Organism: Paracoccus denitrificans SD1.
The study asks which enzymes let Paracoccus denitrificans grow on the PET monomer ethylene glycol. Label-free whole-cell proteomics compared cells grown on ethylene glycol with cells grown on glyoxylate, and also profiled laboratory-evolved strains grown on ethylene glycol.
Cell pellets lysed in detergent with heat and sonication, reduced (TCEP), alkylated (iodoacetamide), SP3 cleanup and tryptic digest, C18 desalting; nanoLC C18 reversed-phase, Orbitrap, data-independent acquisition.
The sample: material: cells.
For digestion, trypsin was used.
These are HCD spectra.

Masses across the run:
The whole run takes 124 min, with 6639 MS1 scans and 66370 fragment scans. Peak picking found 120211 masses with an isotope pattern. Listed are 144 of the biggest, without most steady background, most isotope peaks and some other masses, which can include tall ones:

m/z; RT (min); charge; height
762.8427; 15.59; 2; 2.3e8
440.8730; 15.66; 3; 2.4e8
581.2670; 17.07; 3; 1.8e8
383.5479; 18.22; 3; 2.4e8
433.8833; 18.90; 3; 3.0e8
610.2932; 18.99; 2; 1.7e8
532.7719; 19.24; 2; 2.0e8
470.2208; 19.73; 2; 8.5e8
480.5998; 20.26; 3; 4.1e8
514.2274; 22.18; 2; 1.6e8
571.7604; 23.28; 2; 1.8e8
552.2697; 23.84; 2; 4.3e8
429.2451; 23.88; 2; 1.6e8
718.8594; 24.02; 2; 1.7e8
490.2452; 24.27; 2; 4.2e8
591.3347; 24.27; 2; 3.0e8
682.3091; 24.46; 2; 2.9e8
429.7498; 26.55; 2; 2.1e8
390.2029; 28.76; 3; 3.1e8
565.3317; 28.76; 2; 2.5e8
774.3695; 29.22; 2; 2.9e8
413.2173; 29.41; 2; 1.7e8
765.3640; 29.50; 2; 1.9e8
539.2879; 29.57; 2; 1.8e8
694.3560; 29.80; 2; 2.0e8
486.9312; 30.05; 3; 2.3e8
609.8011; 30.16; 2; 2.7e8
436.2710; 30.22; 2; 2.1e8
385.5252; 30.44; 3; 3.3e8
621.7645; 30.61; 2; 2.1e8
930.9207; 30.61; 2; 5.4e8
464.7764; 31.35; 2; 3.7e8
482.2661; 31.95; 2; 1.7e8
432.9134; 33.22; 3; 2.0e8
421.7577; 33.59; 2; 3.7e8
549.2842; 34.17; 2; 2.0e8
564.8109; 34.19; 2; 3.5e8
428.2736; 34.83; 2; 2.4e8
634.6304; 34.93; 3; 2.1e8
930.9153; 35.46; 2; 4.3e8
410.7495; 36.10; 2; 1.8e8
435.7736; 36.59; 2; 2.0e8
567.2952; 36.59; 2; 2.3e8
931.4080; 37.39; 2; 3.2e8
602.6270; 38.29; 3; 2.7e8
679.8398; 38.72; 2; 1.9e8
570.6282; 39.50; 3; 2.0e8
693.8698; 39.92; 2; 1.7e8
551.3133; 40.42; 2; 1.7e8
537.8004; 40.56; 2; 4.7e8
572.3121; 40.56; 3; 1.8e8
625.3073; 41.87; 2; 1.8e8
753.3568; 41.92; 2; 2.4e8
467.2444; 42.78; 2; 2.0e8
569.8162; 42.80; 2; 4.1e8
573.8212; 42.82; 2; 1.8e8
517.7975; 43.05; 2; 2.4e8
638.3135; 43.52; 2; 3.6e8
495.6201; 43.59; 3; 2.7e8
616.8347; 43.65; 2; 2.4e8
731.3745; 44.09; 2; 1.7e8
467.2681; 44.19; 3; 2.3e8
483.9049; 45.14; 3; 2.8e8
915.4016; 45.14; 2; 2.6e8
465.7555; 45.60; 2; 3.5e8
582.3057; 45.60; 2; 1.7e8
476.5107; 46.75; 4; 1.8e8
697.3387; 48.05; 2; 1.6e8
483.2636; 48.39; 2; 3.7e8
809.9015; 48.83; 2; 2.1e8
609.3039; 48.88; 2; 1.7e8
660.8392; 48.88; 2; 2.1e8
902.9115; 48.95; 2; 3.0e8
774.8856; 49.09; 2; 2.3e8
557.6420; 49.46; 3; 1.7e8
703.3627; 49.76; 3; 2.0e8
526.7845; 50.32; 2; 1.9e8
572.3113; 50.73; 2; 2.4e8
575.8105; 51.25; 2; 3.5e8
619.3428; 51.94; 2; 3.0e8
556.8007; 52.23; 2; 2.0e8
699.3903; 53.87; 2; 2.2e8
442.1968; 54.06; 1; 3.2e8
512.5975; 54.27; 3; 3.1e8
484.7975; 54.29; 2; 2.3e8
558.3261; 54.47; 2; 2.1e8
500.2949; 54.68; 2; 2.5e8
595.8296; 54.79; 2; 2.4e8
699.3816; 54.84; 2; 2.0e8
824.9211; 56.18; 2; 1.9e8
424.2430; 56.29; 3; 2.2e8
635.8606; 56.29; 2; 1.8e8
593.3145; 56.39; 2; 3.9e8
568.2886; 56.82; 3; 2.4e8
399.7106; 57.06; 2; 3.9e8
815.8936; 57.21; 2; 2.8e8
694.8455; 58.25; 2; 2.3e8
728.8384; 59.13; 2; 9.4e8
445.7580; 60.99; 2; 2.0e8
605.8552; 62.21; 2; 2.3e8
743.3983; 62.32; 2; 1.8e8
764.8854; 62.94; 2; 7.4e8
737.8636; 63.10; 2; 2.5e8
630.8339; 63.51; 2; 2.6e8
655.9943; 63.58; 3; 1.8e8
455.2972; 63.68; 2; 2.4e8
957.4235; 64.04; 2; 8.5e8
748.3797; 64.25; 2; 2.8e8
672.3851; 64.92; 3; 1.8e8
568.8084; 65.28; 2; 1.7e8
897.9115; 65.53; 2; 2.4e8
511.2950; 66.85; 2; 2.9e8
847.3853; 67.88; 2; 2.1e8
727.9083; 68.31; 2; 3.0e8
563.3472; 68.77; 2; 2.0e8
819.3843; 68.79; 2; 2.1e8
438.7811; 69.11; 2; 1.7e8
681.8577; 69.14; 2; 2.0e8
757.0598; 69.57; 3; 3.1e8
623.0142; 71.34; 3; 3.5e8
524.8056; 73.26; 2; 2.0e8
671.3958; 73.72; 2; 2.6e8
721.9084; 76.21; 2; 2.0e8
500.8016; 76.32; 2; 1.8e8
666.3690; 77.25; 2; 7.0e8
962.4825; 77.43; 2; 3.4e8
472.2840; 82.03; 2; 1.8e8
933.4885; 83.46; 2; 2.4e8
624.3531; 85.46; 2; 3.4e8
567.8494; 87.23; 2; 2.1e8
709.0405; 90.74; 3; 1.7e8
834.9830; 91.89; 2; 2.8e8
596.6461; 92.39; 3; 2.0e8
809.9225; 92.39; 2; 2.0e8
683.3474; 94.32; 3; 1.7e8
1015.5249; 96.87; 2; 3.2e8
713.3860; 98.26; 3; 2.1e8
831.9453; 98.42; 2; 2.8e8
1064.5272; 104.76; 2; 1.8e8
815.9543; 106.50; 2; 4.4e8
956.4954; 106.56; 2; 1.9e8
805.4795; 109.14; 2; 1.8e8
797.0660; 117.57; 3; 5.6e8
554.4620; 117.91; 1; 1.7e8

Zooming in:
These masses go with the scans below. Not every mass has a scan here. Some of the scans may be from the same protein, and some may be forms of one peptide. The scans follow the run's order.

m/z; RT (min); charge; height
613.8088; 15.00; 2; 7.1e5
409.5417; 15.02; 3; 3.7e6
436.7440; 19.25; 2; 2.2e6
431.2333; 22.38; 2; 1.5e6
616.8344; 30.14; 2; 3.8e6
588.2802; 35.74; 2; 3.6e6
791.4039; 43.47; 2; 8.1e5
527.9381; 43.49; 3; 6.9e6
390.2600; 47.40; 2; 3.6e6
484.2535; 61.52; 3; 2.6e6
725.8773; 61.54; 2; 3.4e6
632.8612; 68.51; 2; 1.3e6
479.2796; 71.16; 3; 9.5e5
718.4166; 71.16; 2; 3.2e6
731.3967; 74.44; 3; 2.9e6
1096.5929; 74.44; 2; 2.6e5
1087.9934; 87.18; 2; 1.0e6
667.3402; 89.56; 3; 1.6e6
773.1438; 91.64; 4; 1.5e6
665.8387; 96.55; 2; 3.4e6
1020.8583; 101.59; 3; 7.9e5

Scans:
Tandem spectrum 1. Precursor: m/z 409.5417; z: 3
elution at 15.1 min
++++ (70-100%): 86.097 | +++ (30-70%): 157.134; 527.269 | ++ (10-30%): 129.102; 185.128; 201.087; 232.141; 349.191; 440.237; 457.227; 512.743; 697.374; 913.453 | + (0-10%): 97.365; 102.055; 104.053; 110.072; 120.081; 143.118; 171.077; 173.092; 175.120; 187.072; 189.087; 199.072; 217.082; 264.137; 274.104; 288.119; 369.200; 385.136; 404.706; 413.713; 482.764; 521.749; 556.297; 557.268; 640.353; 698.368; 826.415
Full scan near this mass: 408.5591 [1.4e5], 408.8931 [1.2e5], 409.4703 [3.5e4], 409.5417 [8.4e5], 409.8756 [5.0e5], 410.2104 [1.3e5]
Peaks accounted for: imm L/I at 86.097 | a2 at 157.134 | y5 at 527.269 | y7 at 697.374 | b2 at 185.128 | y10-H2O++ at 512.743 | internal AE at 201.087 | y4 at 440.237 | y2 at 232.141 | y9 at 913.453 | y7++ at 349.191 | y9++ at 457.227 | internal AE-CO at 173.092 | y3 at 369.200 | imm E at 102.055 | y8 at 826.415 | y1 at 175.120 | internal ES-H2O at 199.072 | internal ES at 217.082 | internal ES-CO at 189.087 | imm H at 110.072 | internal EG at 187.072 | internal SEG at 274.104 | y10++ at 521.749 | y8++ at 413.713 | y11++ at 557.268 | y5++ at 264.137 | y6 at 640.353 | y8-H2O++ at 404.706 | internal AES at 288.119
Peptide: LAESEGLSAHGR (0.99)
From: Histidinol dehydrogenase (hisD, A1B3F7)

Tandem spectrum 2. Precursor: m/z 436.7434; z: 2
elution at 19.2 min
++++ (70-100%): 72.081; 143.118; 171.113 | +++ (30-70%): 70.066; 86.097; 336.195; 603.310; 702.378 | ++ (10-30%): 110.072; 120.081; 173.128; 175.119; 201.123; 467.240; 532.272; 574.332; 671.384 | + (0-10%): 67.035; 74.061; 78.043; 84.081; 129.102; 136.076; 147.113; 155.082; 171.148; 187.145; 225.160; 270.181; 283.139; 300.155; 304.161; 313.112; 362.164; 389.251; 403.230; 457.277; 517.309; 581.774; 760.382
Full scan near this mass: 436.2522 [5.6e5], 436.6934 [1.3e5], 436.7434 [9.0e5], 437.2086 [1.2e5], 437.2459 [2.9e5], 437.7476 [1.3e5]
Peaks accounted for: a2 at 143.118 | imm V at 72.081 | b2 at 171.113 | y6 at 702.378 | y5 at 603.310 | y4 at 532.272 | y1 at 175.119 | b3 at 270.181 | y3 at 403.230 | internal VAE at 300.155 | y2 at 304.161
Peptide: AVVAEVER (0.99)
From: Histidinol dehydrogenase (hisD, A1B3F7)
Probably co-isolated: LSPGQTIR [z=2] - b2 at 201.123 | y3 at 389.251 | y4 at 517.309 | y5 at 574.332 | y6 at 671.384

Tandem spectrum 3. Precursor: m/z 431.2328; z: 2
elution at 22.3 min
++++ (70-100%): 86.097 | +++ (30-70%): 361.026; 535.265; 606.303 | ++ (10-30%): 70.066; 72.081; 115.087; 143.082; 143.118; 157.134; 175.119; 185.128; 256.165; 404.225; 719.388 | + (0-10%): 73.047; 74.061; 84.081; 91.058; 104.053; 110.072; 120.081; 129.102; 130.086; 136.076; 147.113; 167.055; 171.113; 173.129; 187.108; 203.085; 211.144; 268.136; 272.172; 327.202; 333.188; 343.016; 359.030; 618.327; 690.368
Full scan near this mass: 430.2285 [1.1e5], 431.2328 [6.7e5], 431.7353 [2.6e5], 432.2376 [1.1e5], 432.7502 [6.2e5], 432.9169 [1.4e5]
Peaks accounted for: imm L/I at 86.097 | y6 at 606.303 | y5 at 535.265 | b3 at 256.165 | b2 at 143.082 | y4 at 404.225 | a2 at 115.087 | y7 at 719.388 | y1 at 175.119 | internal AL at 185.128 | internal AL-CO at 157.134 | y3 at 333.188 | imm M at 104.053 | b4 at 327.202 | y5++ at 268.136 | internal AM at 203.085
Peptide: AALAMAASR (0.99)
From: Histidinol dehydrogenase (hisD, A1B3F7)

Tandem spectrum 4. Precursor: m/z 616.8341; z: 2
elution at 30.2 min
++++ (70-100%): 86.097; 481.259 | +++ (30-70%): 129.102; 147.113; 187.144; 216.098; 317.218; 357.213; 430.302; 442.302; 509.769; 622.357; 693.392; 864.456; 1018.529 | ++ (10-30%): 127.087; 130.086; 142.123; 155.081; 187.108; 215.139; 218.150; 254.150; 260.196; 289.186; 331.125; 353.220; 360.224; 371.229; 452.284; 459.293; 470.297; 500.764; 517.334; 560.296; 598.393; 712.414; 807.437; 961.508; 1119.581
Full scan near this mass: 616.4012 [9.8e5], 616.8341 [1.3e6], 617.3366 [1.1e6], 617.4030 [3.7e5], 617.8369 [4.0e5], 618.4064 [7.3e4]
Peaks accounted for: imm L/I at 86.097 | y10++ at 481.259 | y11 at 1018.529 | a2 at 187.144 | y11++ at 509.769 | y6 at 622.357 | y7 at 693.392 | y1 at 147.113 | y9 at 864.456 | y1-H2O at 129.102 | b2 at 215.139 | y4 at 360.224 | internal GP at 155.081 | internal GP-CO at 127.087 | y10 at 961.508 | y2 at 218.150 | y8 at 807.437 | b3-H2O at 254.150 | y12 at 1119.581 | y5 at 459.293 | y3 at 289.186 | y1-NH3 at 130.086 | y12++ at 560.296
Peptide: ITGPGNAYVAAAK (0.99)
From: Histidinol dehydrogenase (hisD, A1B3F7)

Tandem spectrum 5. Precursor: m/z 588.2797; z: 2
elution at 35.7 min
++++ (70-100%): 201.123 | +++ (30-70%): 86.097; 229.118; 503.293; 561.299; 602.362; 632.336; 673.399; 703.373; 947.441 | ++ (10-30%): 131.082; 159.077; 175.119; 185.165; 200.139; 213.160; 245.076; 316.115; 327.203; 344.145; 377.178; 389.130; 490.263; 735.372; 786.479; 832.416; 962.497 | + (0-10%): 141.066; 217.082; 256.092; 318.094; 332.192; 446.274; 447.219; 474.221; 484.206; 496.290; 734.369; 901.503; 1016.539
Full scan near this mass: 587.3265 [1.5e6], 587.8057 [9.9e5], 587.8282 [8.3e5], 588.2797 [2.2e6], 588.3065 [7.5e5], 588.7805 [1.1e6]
Peaks accounted for: a2 at 201.123 | imm L/I at 86.097 | y6 at 632.336 | y9 at 947.441 | b2 at 229.118 | y7 at 703.373 | y5 at 561.299 | y1 at 175.119 | b3 at 344.145 | internal DE at 245.076 | y8 at 832.416 | y4 at 490.263 | y3 at 377.178 | internal DEA at 316.115 | internal AAAL at 327.203 | y9++ at 474.221 | internal DE-CO at 217.082
Peptide: DLDEAAALSDR (0.99)
From: Histidinol dehydrogenase (hisD, A1B3F7)
Probably co-isolated: ASDDLAVGGTLR [z=2] - b2 at 159.077 | b4 at 389.130 | y4 at 446.274 | y5 at 503.293 | y6 at 602.362 | y7 at 673.399 | y8 at 786.479 | y10 at 1016.539

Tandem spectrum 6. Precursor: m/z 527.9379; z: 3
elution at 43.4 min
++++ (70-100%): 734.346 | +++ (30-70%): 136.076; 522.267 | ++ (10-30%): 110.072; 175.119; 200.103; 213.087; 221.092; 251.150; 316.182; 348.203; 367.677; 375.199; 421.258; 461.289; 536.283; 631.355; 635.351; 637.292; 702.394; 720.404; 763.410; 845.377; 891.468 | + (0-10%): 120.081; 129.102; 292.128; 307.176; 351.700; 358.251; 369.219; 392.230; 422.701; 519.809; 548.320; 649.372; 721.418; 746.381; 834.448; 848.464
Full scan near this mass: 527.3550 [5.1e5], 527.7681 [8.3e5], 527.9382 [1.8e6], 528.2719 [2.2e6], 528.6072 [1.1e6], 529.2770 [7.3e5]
Peaks accounted for: y6 at 734.346 | y4 at 522.267 | y6++ at 367.677 | y5 at 637.292 | y1 at 175.119 | b3 at 348.203 | b7 at 720.404 | b7-H2O at 702.394 | b6-H2O++ at 316.182 | imm H at 110.072 | b6-H2O at 631.355 | internal IH at 251.150 | internal PD at 213.087 | b4 at 461.289 | y3 at 375.199 | internal AQ at 200.103 | y7-NH3 at 845.377 | b6 at 649.372 | b5 at 548.320 | imm F at 120.081 | b7-H2O++ at 351.700 | b8 at 848.464 | y7-H2O++ at 422.701
Peptide: PIHLSTAQPDFAER (0.99)
From: Histidinol dehydrogenase (hisD, A1B3F7)

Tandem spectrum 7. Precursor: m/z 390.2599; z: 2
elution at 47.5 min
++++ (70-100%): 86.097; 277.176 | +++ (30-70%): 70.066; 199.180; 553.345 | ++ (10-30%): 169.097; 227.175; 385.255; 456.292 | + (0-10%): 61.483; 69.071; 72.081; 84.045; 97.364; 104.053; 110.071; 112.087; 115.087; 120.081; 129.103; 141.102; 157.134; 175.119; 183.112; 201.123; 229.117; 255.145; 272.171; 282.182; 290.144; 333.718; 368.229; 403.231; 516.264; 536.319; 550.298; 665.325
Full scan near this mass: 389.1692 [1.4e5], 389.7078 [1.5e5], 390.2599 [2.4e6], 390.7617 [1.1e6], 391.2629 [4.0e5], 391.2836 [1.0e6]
Peaks accounted for: y5++ at 277.176 | imm L/I at 86.097 | y5 at 553.345 | a2 at 199.180 | imm P at 70.066 | y4 at 456.292 | b2 at 227.175 | y3 at 385.255 | internal PA at 169.097 | internal PA-CO at 141.102 | y2 at 272.171 | y1 at 175.119 | y2-NH3 at 255.145 | internal LPA at 282.182 | imm R-NH3 at 112.087 | y6++ at 333.718 | y5-NH3 at 536.319 | y3-NH3 at 368.229
Peptide: ILPALPR (0.99)
From: Histidinol dehydrogenase (hisD, A1B3F7)

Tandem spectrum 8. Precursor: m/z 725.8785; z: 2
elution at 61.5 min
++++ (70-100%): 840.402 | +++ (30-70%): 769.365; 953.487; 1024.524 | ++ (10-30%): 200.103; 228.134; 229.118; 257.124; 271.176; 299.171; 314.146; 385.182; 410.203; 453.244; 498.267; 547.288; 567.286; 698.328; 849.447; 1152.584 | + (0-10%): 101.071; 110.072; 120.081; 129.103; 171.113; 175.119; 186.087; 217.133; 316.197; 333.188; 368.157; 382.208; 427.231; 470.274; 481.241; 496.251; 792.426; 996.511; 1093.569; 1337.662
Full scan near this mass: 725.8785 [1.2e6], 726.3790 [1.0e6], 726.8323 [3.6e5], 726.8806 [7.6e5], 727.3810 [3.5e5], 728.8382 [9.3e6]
Peaks accounted for: y8 at 840.402 | y9 at 953.487 | y10 at 1024.524 | y7 at 769.365 | b3 at 228.134 | y11 at 1152.584 | b6 at 498.267 | y6 at 698.328 | b5-NH3 at 410.203 | internal GGAQ at 314.146 | a4 at 271.176 | y7++ at 385.182 | b4 at 299.171 | y5 at 567.286 | internal GAQ at 257.124 | internal AQ at 200.103 | y4 at 496.251 | b6-NH3 at 481.241 | y1 at 175.119 | internal GGA at 186.087 | imm Q at 101.071 | b2 at 171.113 | y3 at 333.188 | a6 at 470.274 | b5 at 427.231 | y14 at 1337.662
Peptide: IGGAQAIAAMAYGTR (0.99)
From: Histidinol dehydrogenase (hisD, A1B3F7)

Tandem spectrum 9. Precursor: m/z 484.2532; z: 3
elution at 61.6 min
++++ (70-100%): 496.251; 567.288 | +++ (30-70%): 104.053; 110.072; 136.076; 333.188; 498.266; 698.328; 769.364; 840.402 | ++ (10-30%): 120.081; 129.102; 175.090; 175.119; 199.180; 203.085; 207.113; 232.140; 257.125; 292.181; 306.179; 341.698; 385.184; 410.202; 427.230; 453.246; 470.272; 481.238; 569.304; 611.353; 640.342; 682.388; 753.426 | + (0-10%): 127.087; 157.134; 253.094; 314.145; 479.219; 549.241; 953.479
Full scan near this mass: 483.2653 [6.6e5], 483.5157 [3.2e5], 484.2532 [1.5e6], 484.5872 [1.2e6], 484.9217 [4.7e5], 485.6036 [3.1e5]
Same neutral mass as scan 8, at another charge and at about the same time. Recurring here: that scan's y3, y4, y5, y6, y7, y7++, y8 and y9.
Peaks accounted for: y5 at 567.288 | y4 at 496.251 | y8 at 840.402 | y6 at 698.328 | imm M at 104.053 | b6 at 498.266 | y7 at 769.364 | y3 at 333.188 | imm Y at 136.076 | y1 at 175.119 | b7 at 611.353 | b8 at 682.388 | internal AM-CO at 175.090 | b5-NH3 at 410.202 | b9 at 753.426 | y7++ at 385.184 | b5 at 427.230 | b6-NH3 at 481.238 | internal AM at 203.085 | a6 at 470.272 | internal GAQ at 257.125 | y9 at 953.479 | internal GGAQ at 314.145
Peptide: IGGAQAIAAMAYGTR (0.99)
From: Histidinol dehydrogenase (hisD, A1B3F7)

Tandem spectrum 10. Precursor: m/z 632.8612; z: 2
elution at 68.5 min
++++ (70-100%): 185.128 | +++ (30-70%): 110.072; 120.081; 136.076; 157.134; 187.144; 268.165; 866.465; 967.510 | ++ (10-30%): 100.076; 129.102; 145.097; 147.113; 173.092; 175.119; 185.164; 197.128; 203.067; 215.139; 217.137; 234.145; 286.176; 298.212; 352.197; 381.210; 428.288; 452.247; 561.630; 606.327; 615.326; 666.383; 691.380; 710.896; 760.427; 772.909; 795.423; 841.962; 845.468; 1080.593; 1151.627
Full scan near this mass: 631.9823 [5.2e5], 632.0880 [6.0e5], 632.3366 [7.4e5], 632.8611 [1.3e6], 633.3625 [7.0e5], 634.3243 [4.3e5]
Peaks accounted for: b2 at 185.128 | y9 at 967.510 | a2 at 157.134 | y8 at 866.465 | internal ALT-H2O at 268.165 | internal LT-CO at 187.144 | imm F at 120.081 | y1-H2O at 129.102 | y10 at 1080.593 | y7 at 795.423 | internal LT at 215.139 | y4 at 452.247 | internal TA at 173.092 | y3 at 381.210 | y6 at 666.383 | internal ALT at 286.176 | internal TA-CO at 145.097 | y1 at 147.113 | b3 at 298.212 | internal LT-H2O at 197.128 | y2 at 234.145 | y11 at 1151.627
Peptide: LALTAETLAFSK (0.99)
From: Histidinol dehydrogenase (hisD, A1B3F7)

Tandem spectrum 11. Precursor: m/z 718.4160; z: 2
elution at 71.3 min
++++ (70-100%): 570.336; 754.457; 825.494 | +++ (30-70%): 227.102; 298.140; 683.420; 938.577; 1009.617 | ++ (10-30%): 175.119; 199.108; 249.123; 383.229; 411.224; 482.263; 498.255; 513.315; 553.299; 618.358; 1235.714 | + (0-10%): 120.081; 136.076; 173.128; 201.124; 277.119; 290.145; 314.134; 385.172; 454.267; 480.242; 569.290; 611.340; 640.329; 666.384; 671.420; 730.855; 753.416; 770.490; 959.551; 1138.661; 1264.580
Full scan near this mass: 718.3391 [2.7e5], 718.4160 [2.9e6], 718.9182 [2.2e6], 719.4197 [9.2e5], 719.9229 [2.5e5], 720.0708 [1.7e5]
Peaks accounted for: y9 at 825.494 | y6 at 570.336 | y8 at 754.457 | y7 at 683.420 | internal PEA at 298.140 | y10 at 938.577 | internal PE at 227.102 | y11 at 1009.617 | y13++ at 618.358 | y5 at 513.315 | internal PEALAA at 553.299 | internal PEAL at 411.224 | b5 at 498.255 | y1 at 175.119 | internal PEALA at 482.263 | internal PE-CO at 199.108 | y13 at 1235.714 | y12 at 1138.661 | internal SPEA at 385.172 | b8 at 753.416 | a2 at 173.128 | b2 at 201.124 | b5-H2O at 480.242 | internal SPE at 314.134 | b6 at 611.340
Peptide: LSPEALAAIGPAAVR (0.99)
From: Histidinol dehydrogenase (hisD, A1B3F7)

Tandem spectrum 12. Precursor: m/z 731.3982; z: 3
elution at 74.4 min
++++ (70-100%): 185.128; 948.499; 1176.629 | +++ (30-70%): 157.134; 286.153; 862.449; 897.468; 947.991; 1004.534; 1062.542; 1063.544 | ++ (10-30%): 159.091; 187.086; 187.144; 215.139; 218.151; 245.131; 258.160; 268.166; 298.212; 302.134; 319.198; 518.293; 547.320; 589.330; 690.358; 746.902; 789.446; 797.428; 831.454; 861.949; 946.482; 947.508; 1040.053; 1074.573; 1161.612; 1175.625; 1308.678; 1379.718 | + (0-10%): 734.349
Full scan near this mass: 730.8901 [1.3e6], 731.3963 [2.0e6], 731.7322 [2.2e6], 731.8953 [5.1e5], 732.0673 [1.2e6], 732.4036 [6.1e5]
Against scan 10, the neutral mass is about 927.46 Da heavier. The peaks in common include that scan's b2 and b3. Shifted by that mass: scan 10's y1 to 1074.573 (y10 here), y2 to 1161.612 (y11 here), y3 to 1308.678 (y12 here), y4 to 1379.718 (y13 here).
Peaks accounted for: y18++ M+1 at 948.499 | b2 at 185.128 | y18++ at 947.991 | a2 at 157.134 | y17++ at 897.468 | y19++ at 1004.534 | y16++ M+1 at 862.449 | y12 at 1308.678 | y13 at 1379.718 | y16++ at 861.949 | y11 at 1161.612 | y6 at 589.330 | y15++ at 797.428 | y20++ at 1040.053 | internal LT at 215.139 | y9 at 946.482 | y13++ at 690.358 | y5 at 518.293 | internal LT-CO at 187.144 | y3 at 319.198 | y10 at 1074.573 | internal TAE at 302.134 | b3 at 298.212 | y8 at 831.454 | y2 at 218.151 | y14++ at 746.902
Peptide: LALTAETLAFSKDEIAAQTAK (0.99)
From: Histidinol dehydrogenase (hisD, A1B3F7)

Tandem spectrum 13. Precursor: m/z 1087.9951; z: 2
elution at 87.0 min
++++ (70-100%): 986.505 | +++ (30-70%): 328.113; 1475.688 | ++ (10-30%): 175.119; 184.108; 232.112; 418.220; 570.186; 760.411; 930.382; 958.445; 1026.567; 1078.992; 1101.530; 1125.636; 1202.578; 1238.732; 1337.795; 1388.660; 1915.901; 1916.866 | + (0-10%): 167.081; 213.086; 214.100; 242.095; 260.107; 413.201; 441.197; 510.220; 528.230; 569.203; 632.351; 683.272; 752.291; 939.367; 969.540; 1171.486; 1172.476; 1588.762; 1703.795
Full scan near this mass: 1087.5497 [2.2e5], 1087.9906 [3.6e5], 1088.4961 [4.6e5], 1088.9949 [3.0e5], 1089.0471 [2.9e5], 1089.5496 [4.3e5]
Peaks accounted for: y9 at 986.505 | internal PDD at 328.113 | y13 at 1475.688 | y11 at 1202.578 | y12 at 1388.660 | precursor-H2O++ at 1078.992 | y10 at 1101.530 | b5-NH3 at 570.186 | y1 at 175.119 | a2 at 232.112 | y7 at 760.411 | y17++ at 958.445 | y3 at 418.220 | internal PDDL at 441.197 | internal PDDLS at 528.230 | y5 at 632.351 | y14 at 1588.762 | b2-H2O at 242.095 | b2 at 260.107 | b6-NH3 at 683.272 | b5-H2O at 569.203 | y15 at 1703.795 | internal PD at 213.086
Peptide: QMPDDLSWTDPEGATLGWR (0.99)
From: Histidinol dehydrogenase (hisD, A1B3F7)

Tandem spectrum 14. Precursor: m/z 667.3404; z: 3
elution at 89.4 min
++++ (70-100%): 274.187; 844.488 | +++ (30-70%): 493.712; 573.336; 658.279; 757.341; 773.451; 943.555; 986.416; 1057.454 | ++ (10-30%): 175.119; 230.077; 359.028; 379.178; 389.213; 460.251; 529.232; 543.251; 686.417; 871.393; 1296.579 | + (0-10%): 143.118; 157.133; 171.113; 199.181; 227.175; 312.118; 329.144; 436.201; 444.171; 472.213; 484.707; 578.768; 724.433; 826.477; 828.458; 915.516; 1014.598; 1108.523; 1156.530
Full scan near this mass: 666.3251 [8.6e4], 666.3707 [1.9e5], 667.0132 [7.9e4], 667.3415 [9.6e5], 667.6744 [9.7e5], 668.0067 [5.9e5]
Peaks accounted for: y8 at 844.488 | y2 at 274.187 | b6 at 658.279 | b10 at 1057.454 | y5 at 573.336 | y7 at 773.451 | b9++ at 493.712 | b7 at 757.341 | b9 at 986.416 | y9 at 943.555 | b10++ at 529.232 | y4 at 460.251 | y6 at 686.417 | internal ND at 230.077 | b5 at 543.251 | y1 at 175.119 | b13-H2O at 1296.579 | b8 at 871.393 | b7++ at 379.178 | y3 at 389.213 | b11 at 1156.530 | internal DVN at 329.144 | b8++ at 436.201 | internal II-CO at 199.181 | y10 at 1014.598 | b4 at 472.213 | internal DVND at 444.171 | internal II at 227.175 | internal AV at 171.113 | b11++ at 578.768 | y8-H2O at 826.477 | b9-H2O++ at 484.707 | internal AV-CO at 143.118
Peptide: REDAADVNDAVASIIADVR (0.99)
From: Histidinol dehydrogenase (hisD, A1B3F7)

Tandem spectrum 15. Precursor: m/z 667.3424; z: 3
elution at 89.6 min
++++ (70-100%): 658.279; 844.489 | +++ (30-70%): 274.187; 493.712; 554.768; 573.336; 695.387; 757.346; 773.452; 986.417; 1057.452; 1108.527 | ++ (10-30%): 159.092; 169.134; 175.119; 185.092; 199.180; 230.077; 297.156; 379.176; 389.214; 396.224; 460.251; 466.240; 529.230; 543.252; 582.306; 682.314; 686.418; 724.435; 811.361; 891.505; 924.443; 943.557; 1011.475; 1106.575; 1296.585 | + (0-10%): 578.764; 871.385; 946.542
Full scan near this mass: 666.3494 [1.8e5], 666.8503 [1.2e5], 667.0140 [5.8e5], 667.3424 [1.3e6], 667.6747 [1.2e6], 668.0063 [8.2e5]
The same precursor as scan 14 and at about the same time. Recurring here: scan 14's y2, y3, y4, y5, y6, y7, y8 and y9.
Peaks accounted for: y8 at 844.489 | b6 at 658.279 | y2 at 274.187 | b10 at 1057.452 | y7 at 773.452 | b9++ at 493.712 | y5 at 573.336 | b9 at 986.417 | b7 at 757.346 | y9 at 943.557 | b10++ at 529.230 | y1 at 175.119 | internal ND at 230.077 | y6 at 686.418 | y4 at 460.251 | b5 at 543.252 | b13-H2O at 1296.585 | y3 at 389.214 | b7++ at 379.176 | b8 at 871.385 | b11++ at 578.764
Peptide: REDAADVNDAVASIIADVR (0.99)
From: Histidinol dehydrogenase (hisD, A1B3F7)

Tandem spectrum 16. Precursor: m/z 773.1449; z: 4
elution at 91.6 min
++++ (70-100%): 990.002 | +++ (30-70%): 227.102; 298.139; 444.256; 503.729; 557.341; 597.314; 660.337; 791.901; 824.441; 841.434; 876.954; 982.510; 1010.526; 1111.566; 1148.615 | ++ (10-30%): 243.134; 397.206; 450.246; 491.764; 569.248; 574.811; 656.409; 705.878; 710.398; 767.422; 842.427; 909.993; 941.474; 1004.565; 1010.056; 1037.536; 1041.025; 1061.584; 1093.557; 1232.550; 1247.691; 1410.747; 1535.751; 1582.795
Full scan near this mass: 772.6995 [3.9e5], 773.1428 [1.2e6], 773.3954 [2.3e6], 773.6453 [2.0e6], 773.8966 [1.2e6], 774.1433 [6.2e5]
Peaks accounted for: y19++ at 990.002 | b9 at 824.441 | y15++ at 791.901 | y4 at 444.256 | y19+++ at 660.337 | internal PEA at 298.139 | b11 at 1111.566 | y11 at 1148.615 | internal PE at 227.102 | y17++ at 876.954 | b10 at 1010.526 | b6 at 597.314 | y16++ at 841.434 | y5 at 557.341 | b7 at 710.398 | y10 at 1061.584 | b5 at 450.246 | b8 at 767.422 | y11++ at 574.811 | y15 at 1582.795 | b11-H2O at 1093.557 | y13++ at 705.878 | y18++ at 941.474 | internal PEAV at 397.206 | y9 at 1004.565 | y12 at 1247.691 | y6 at 656.409 | y13 at 1410.747
Peptide: HAGAIFLGGWTPEAVGDYVSGPNHVLPTAR (0.99)
From: Histidinol dehydrogenase (hisD, A1B3F7)

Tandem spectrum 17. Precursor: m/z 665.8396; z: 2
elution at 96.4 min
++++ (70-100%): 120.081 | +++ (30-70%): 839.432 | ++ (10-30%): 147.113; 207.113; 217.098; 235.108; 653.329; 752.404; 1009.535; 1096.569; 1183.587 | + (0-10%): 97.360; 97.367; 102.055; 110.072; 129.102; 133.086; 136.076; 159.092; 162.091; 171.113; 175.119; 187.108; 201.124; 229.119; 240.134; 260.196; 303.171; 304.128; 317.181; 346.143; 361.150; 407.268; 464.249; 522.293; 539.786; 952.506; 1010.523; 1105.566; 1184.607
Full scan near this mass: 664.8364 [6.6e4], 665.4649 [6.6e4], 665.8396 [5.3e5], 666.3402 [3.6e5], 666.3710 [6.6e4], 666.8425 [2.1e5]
Peaks accounted for: imm F at 120.081 | y7 at 839.432 | a2 at 207.113 | y10 at 1096.569 | y9 at 1009.535 | b2 at 235.108 | y5 at 653.329 | y1 at 147.113 | b2-H2O at 217.098 | y11 at 1183.587 | y6 at 752.404 | y3 at 407.268 | y4 at 522.293 | b3-H2O at 304.128 | y2 at 260.196 | y1-H2O at 129.102 | y8 at 952.506 | internal LS at 201.124 | b4-H2O at 361.150 | y10-H2O++ at 539.786 | internal SV at 187.108 | internal GL at 171.113 | internal VMD at 346.143
Peptide: FSSGLSVMDFLK (0.99)
From: Histidinol dehydrogenase (hisD, A1B3F7)

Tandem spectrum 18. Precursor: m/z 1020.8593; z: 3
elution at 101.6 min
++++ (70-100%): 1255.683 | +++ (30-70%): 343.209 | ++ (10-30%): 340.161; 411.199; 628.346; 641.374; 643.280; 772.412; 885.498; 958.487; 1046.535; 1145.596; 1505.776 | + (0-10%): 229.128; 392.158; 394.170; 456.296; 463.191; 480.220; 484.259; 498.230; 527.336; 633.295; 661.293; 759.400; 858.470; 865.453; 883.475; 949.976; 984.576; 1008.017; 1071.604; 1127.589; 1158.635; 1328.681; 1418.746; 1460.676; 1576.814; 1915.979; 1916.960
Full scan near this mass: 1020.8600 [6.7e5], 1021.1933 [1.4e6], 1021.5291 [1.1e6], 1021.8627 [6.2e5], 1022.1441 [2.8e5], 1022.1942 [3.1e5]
Peaks accounted for: y12 at 1255.683 | y3 at 343.209 | b11 at 1145.596 | y19++ at 958.487 | y8 at 885.498 | internal PGGQ at 340.161 | y7 at 772.412 | y14 at 1505.776 | y12++ at 628.346 | b10 at 1046.535 | internal PGGQA at 411.199 | y6 at 641.374 | y13 at 1418.746 | y4 at 456.296 | b11-H2O at 1127.589 | b9 at 883.475 | y11 at 1158.635 | y10 at 1071.604 | y15 at 1576.814 | internal PGGQAS at 498.230 | y20++ at 1008.017 | y9 at 984.576 | y19 at 1915.979 | y5 at 527.336 | b4 at 484.259 | b9-H2O at 865.453 | y2-NH3 at 229.128 | y19-NH3++ at 949.976
Peptide: WTPVSAAGLYVPGGQASYPSSVLMNAIPAR (0.99)
From: Histidinol dehydrogenase (hisD, A1B3F7)

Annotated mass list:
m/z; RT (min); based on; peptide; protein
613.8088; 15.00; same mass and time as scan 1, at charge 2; LAESEGLSAHGR; hisD
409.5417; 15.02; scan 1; LAESEGLSAHGR; hisD
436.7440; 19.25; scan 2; AVVAEVER; hisD
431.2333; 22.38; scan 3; AALAMAASR; hisD
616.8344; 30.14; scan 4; ITGPGNAYVAAAK; hisD
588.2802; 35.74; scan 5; DLDEAAALSDR; hisD
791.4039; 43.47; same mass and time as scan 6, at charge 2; PIHLSTAQPDFAER; hisD
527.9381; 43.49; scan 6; PIHLSTAQPDFAER; hisD
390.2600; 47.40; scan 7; ILPALPR; hisD
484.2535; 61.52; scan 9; IGGAQAIAAMAYGTR; hisD
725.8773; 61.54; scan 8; IGGAQAIAAMAYGTR; hisD
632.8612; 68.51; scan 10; LALTAETLAFSK; hisD
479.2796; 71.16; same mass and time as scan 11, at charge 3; LSPEALAAIGPAAVR; hisD
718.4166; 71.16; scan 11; LSPEALAAIGPAAVR; hisD
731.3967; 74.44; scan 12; LALTAETLAFSKDEIAAQTAK; hisD
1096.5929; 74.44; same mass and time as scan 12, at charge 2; LALTAETLAFSKDEIAAQTAK; hisD
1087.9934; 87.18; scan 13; QMPDDLSWTDPEGATLGWR; hisD
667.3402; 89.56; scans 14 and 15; REDAADVNDAVASIIADVR; hisD
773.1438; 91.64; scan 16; HAGAIFLGGWTPEAVGDYVSGPNHVLPTAR; hisD
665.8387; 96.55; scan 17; FSSGLSVMDFLK; hisD
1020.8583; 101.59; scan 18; WTPVSAAGLYVPGGQASYPSSVLMNAIPAR; hisD

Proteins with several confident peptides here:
- Scans 1, 2, 3, 4, 5, 6, 7, 8, 9, 10, 11, 12, 13, 14, 15, 16, 17 and 18: 16 peptides of Histidinol dehydrogenase (hisD, A1B3F7). These scans cover residues 2-15, 24-42, 59-79, 86-94, 102-150, 187-201, 209-221, 280-294, 313-323, 345-374, 378-389 and 396-422 of its 436 residues.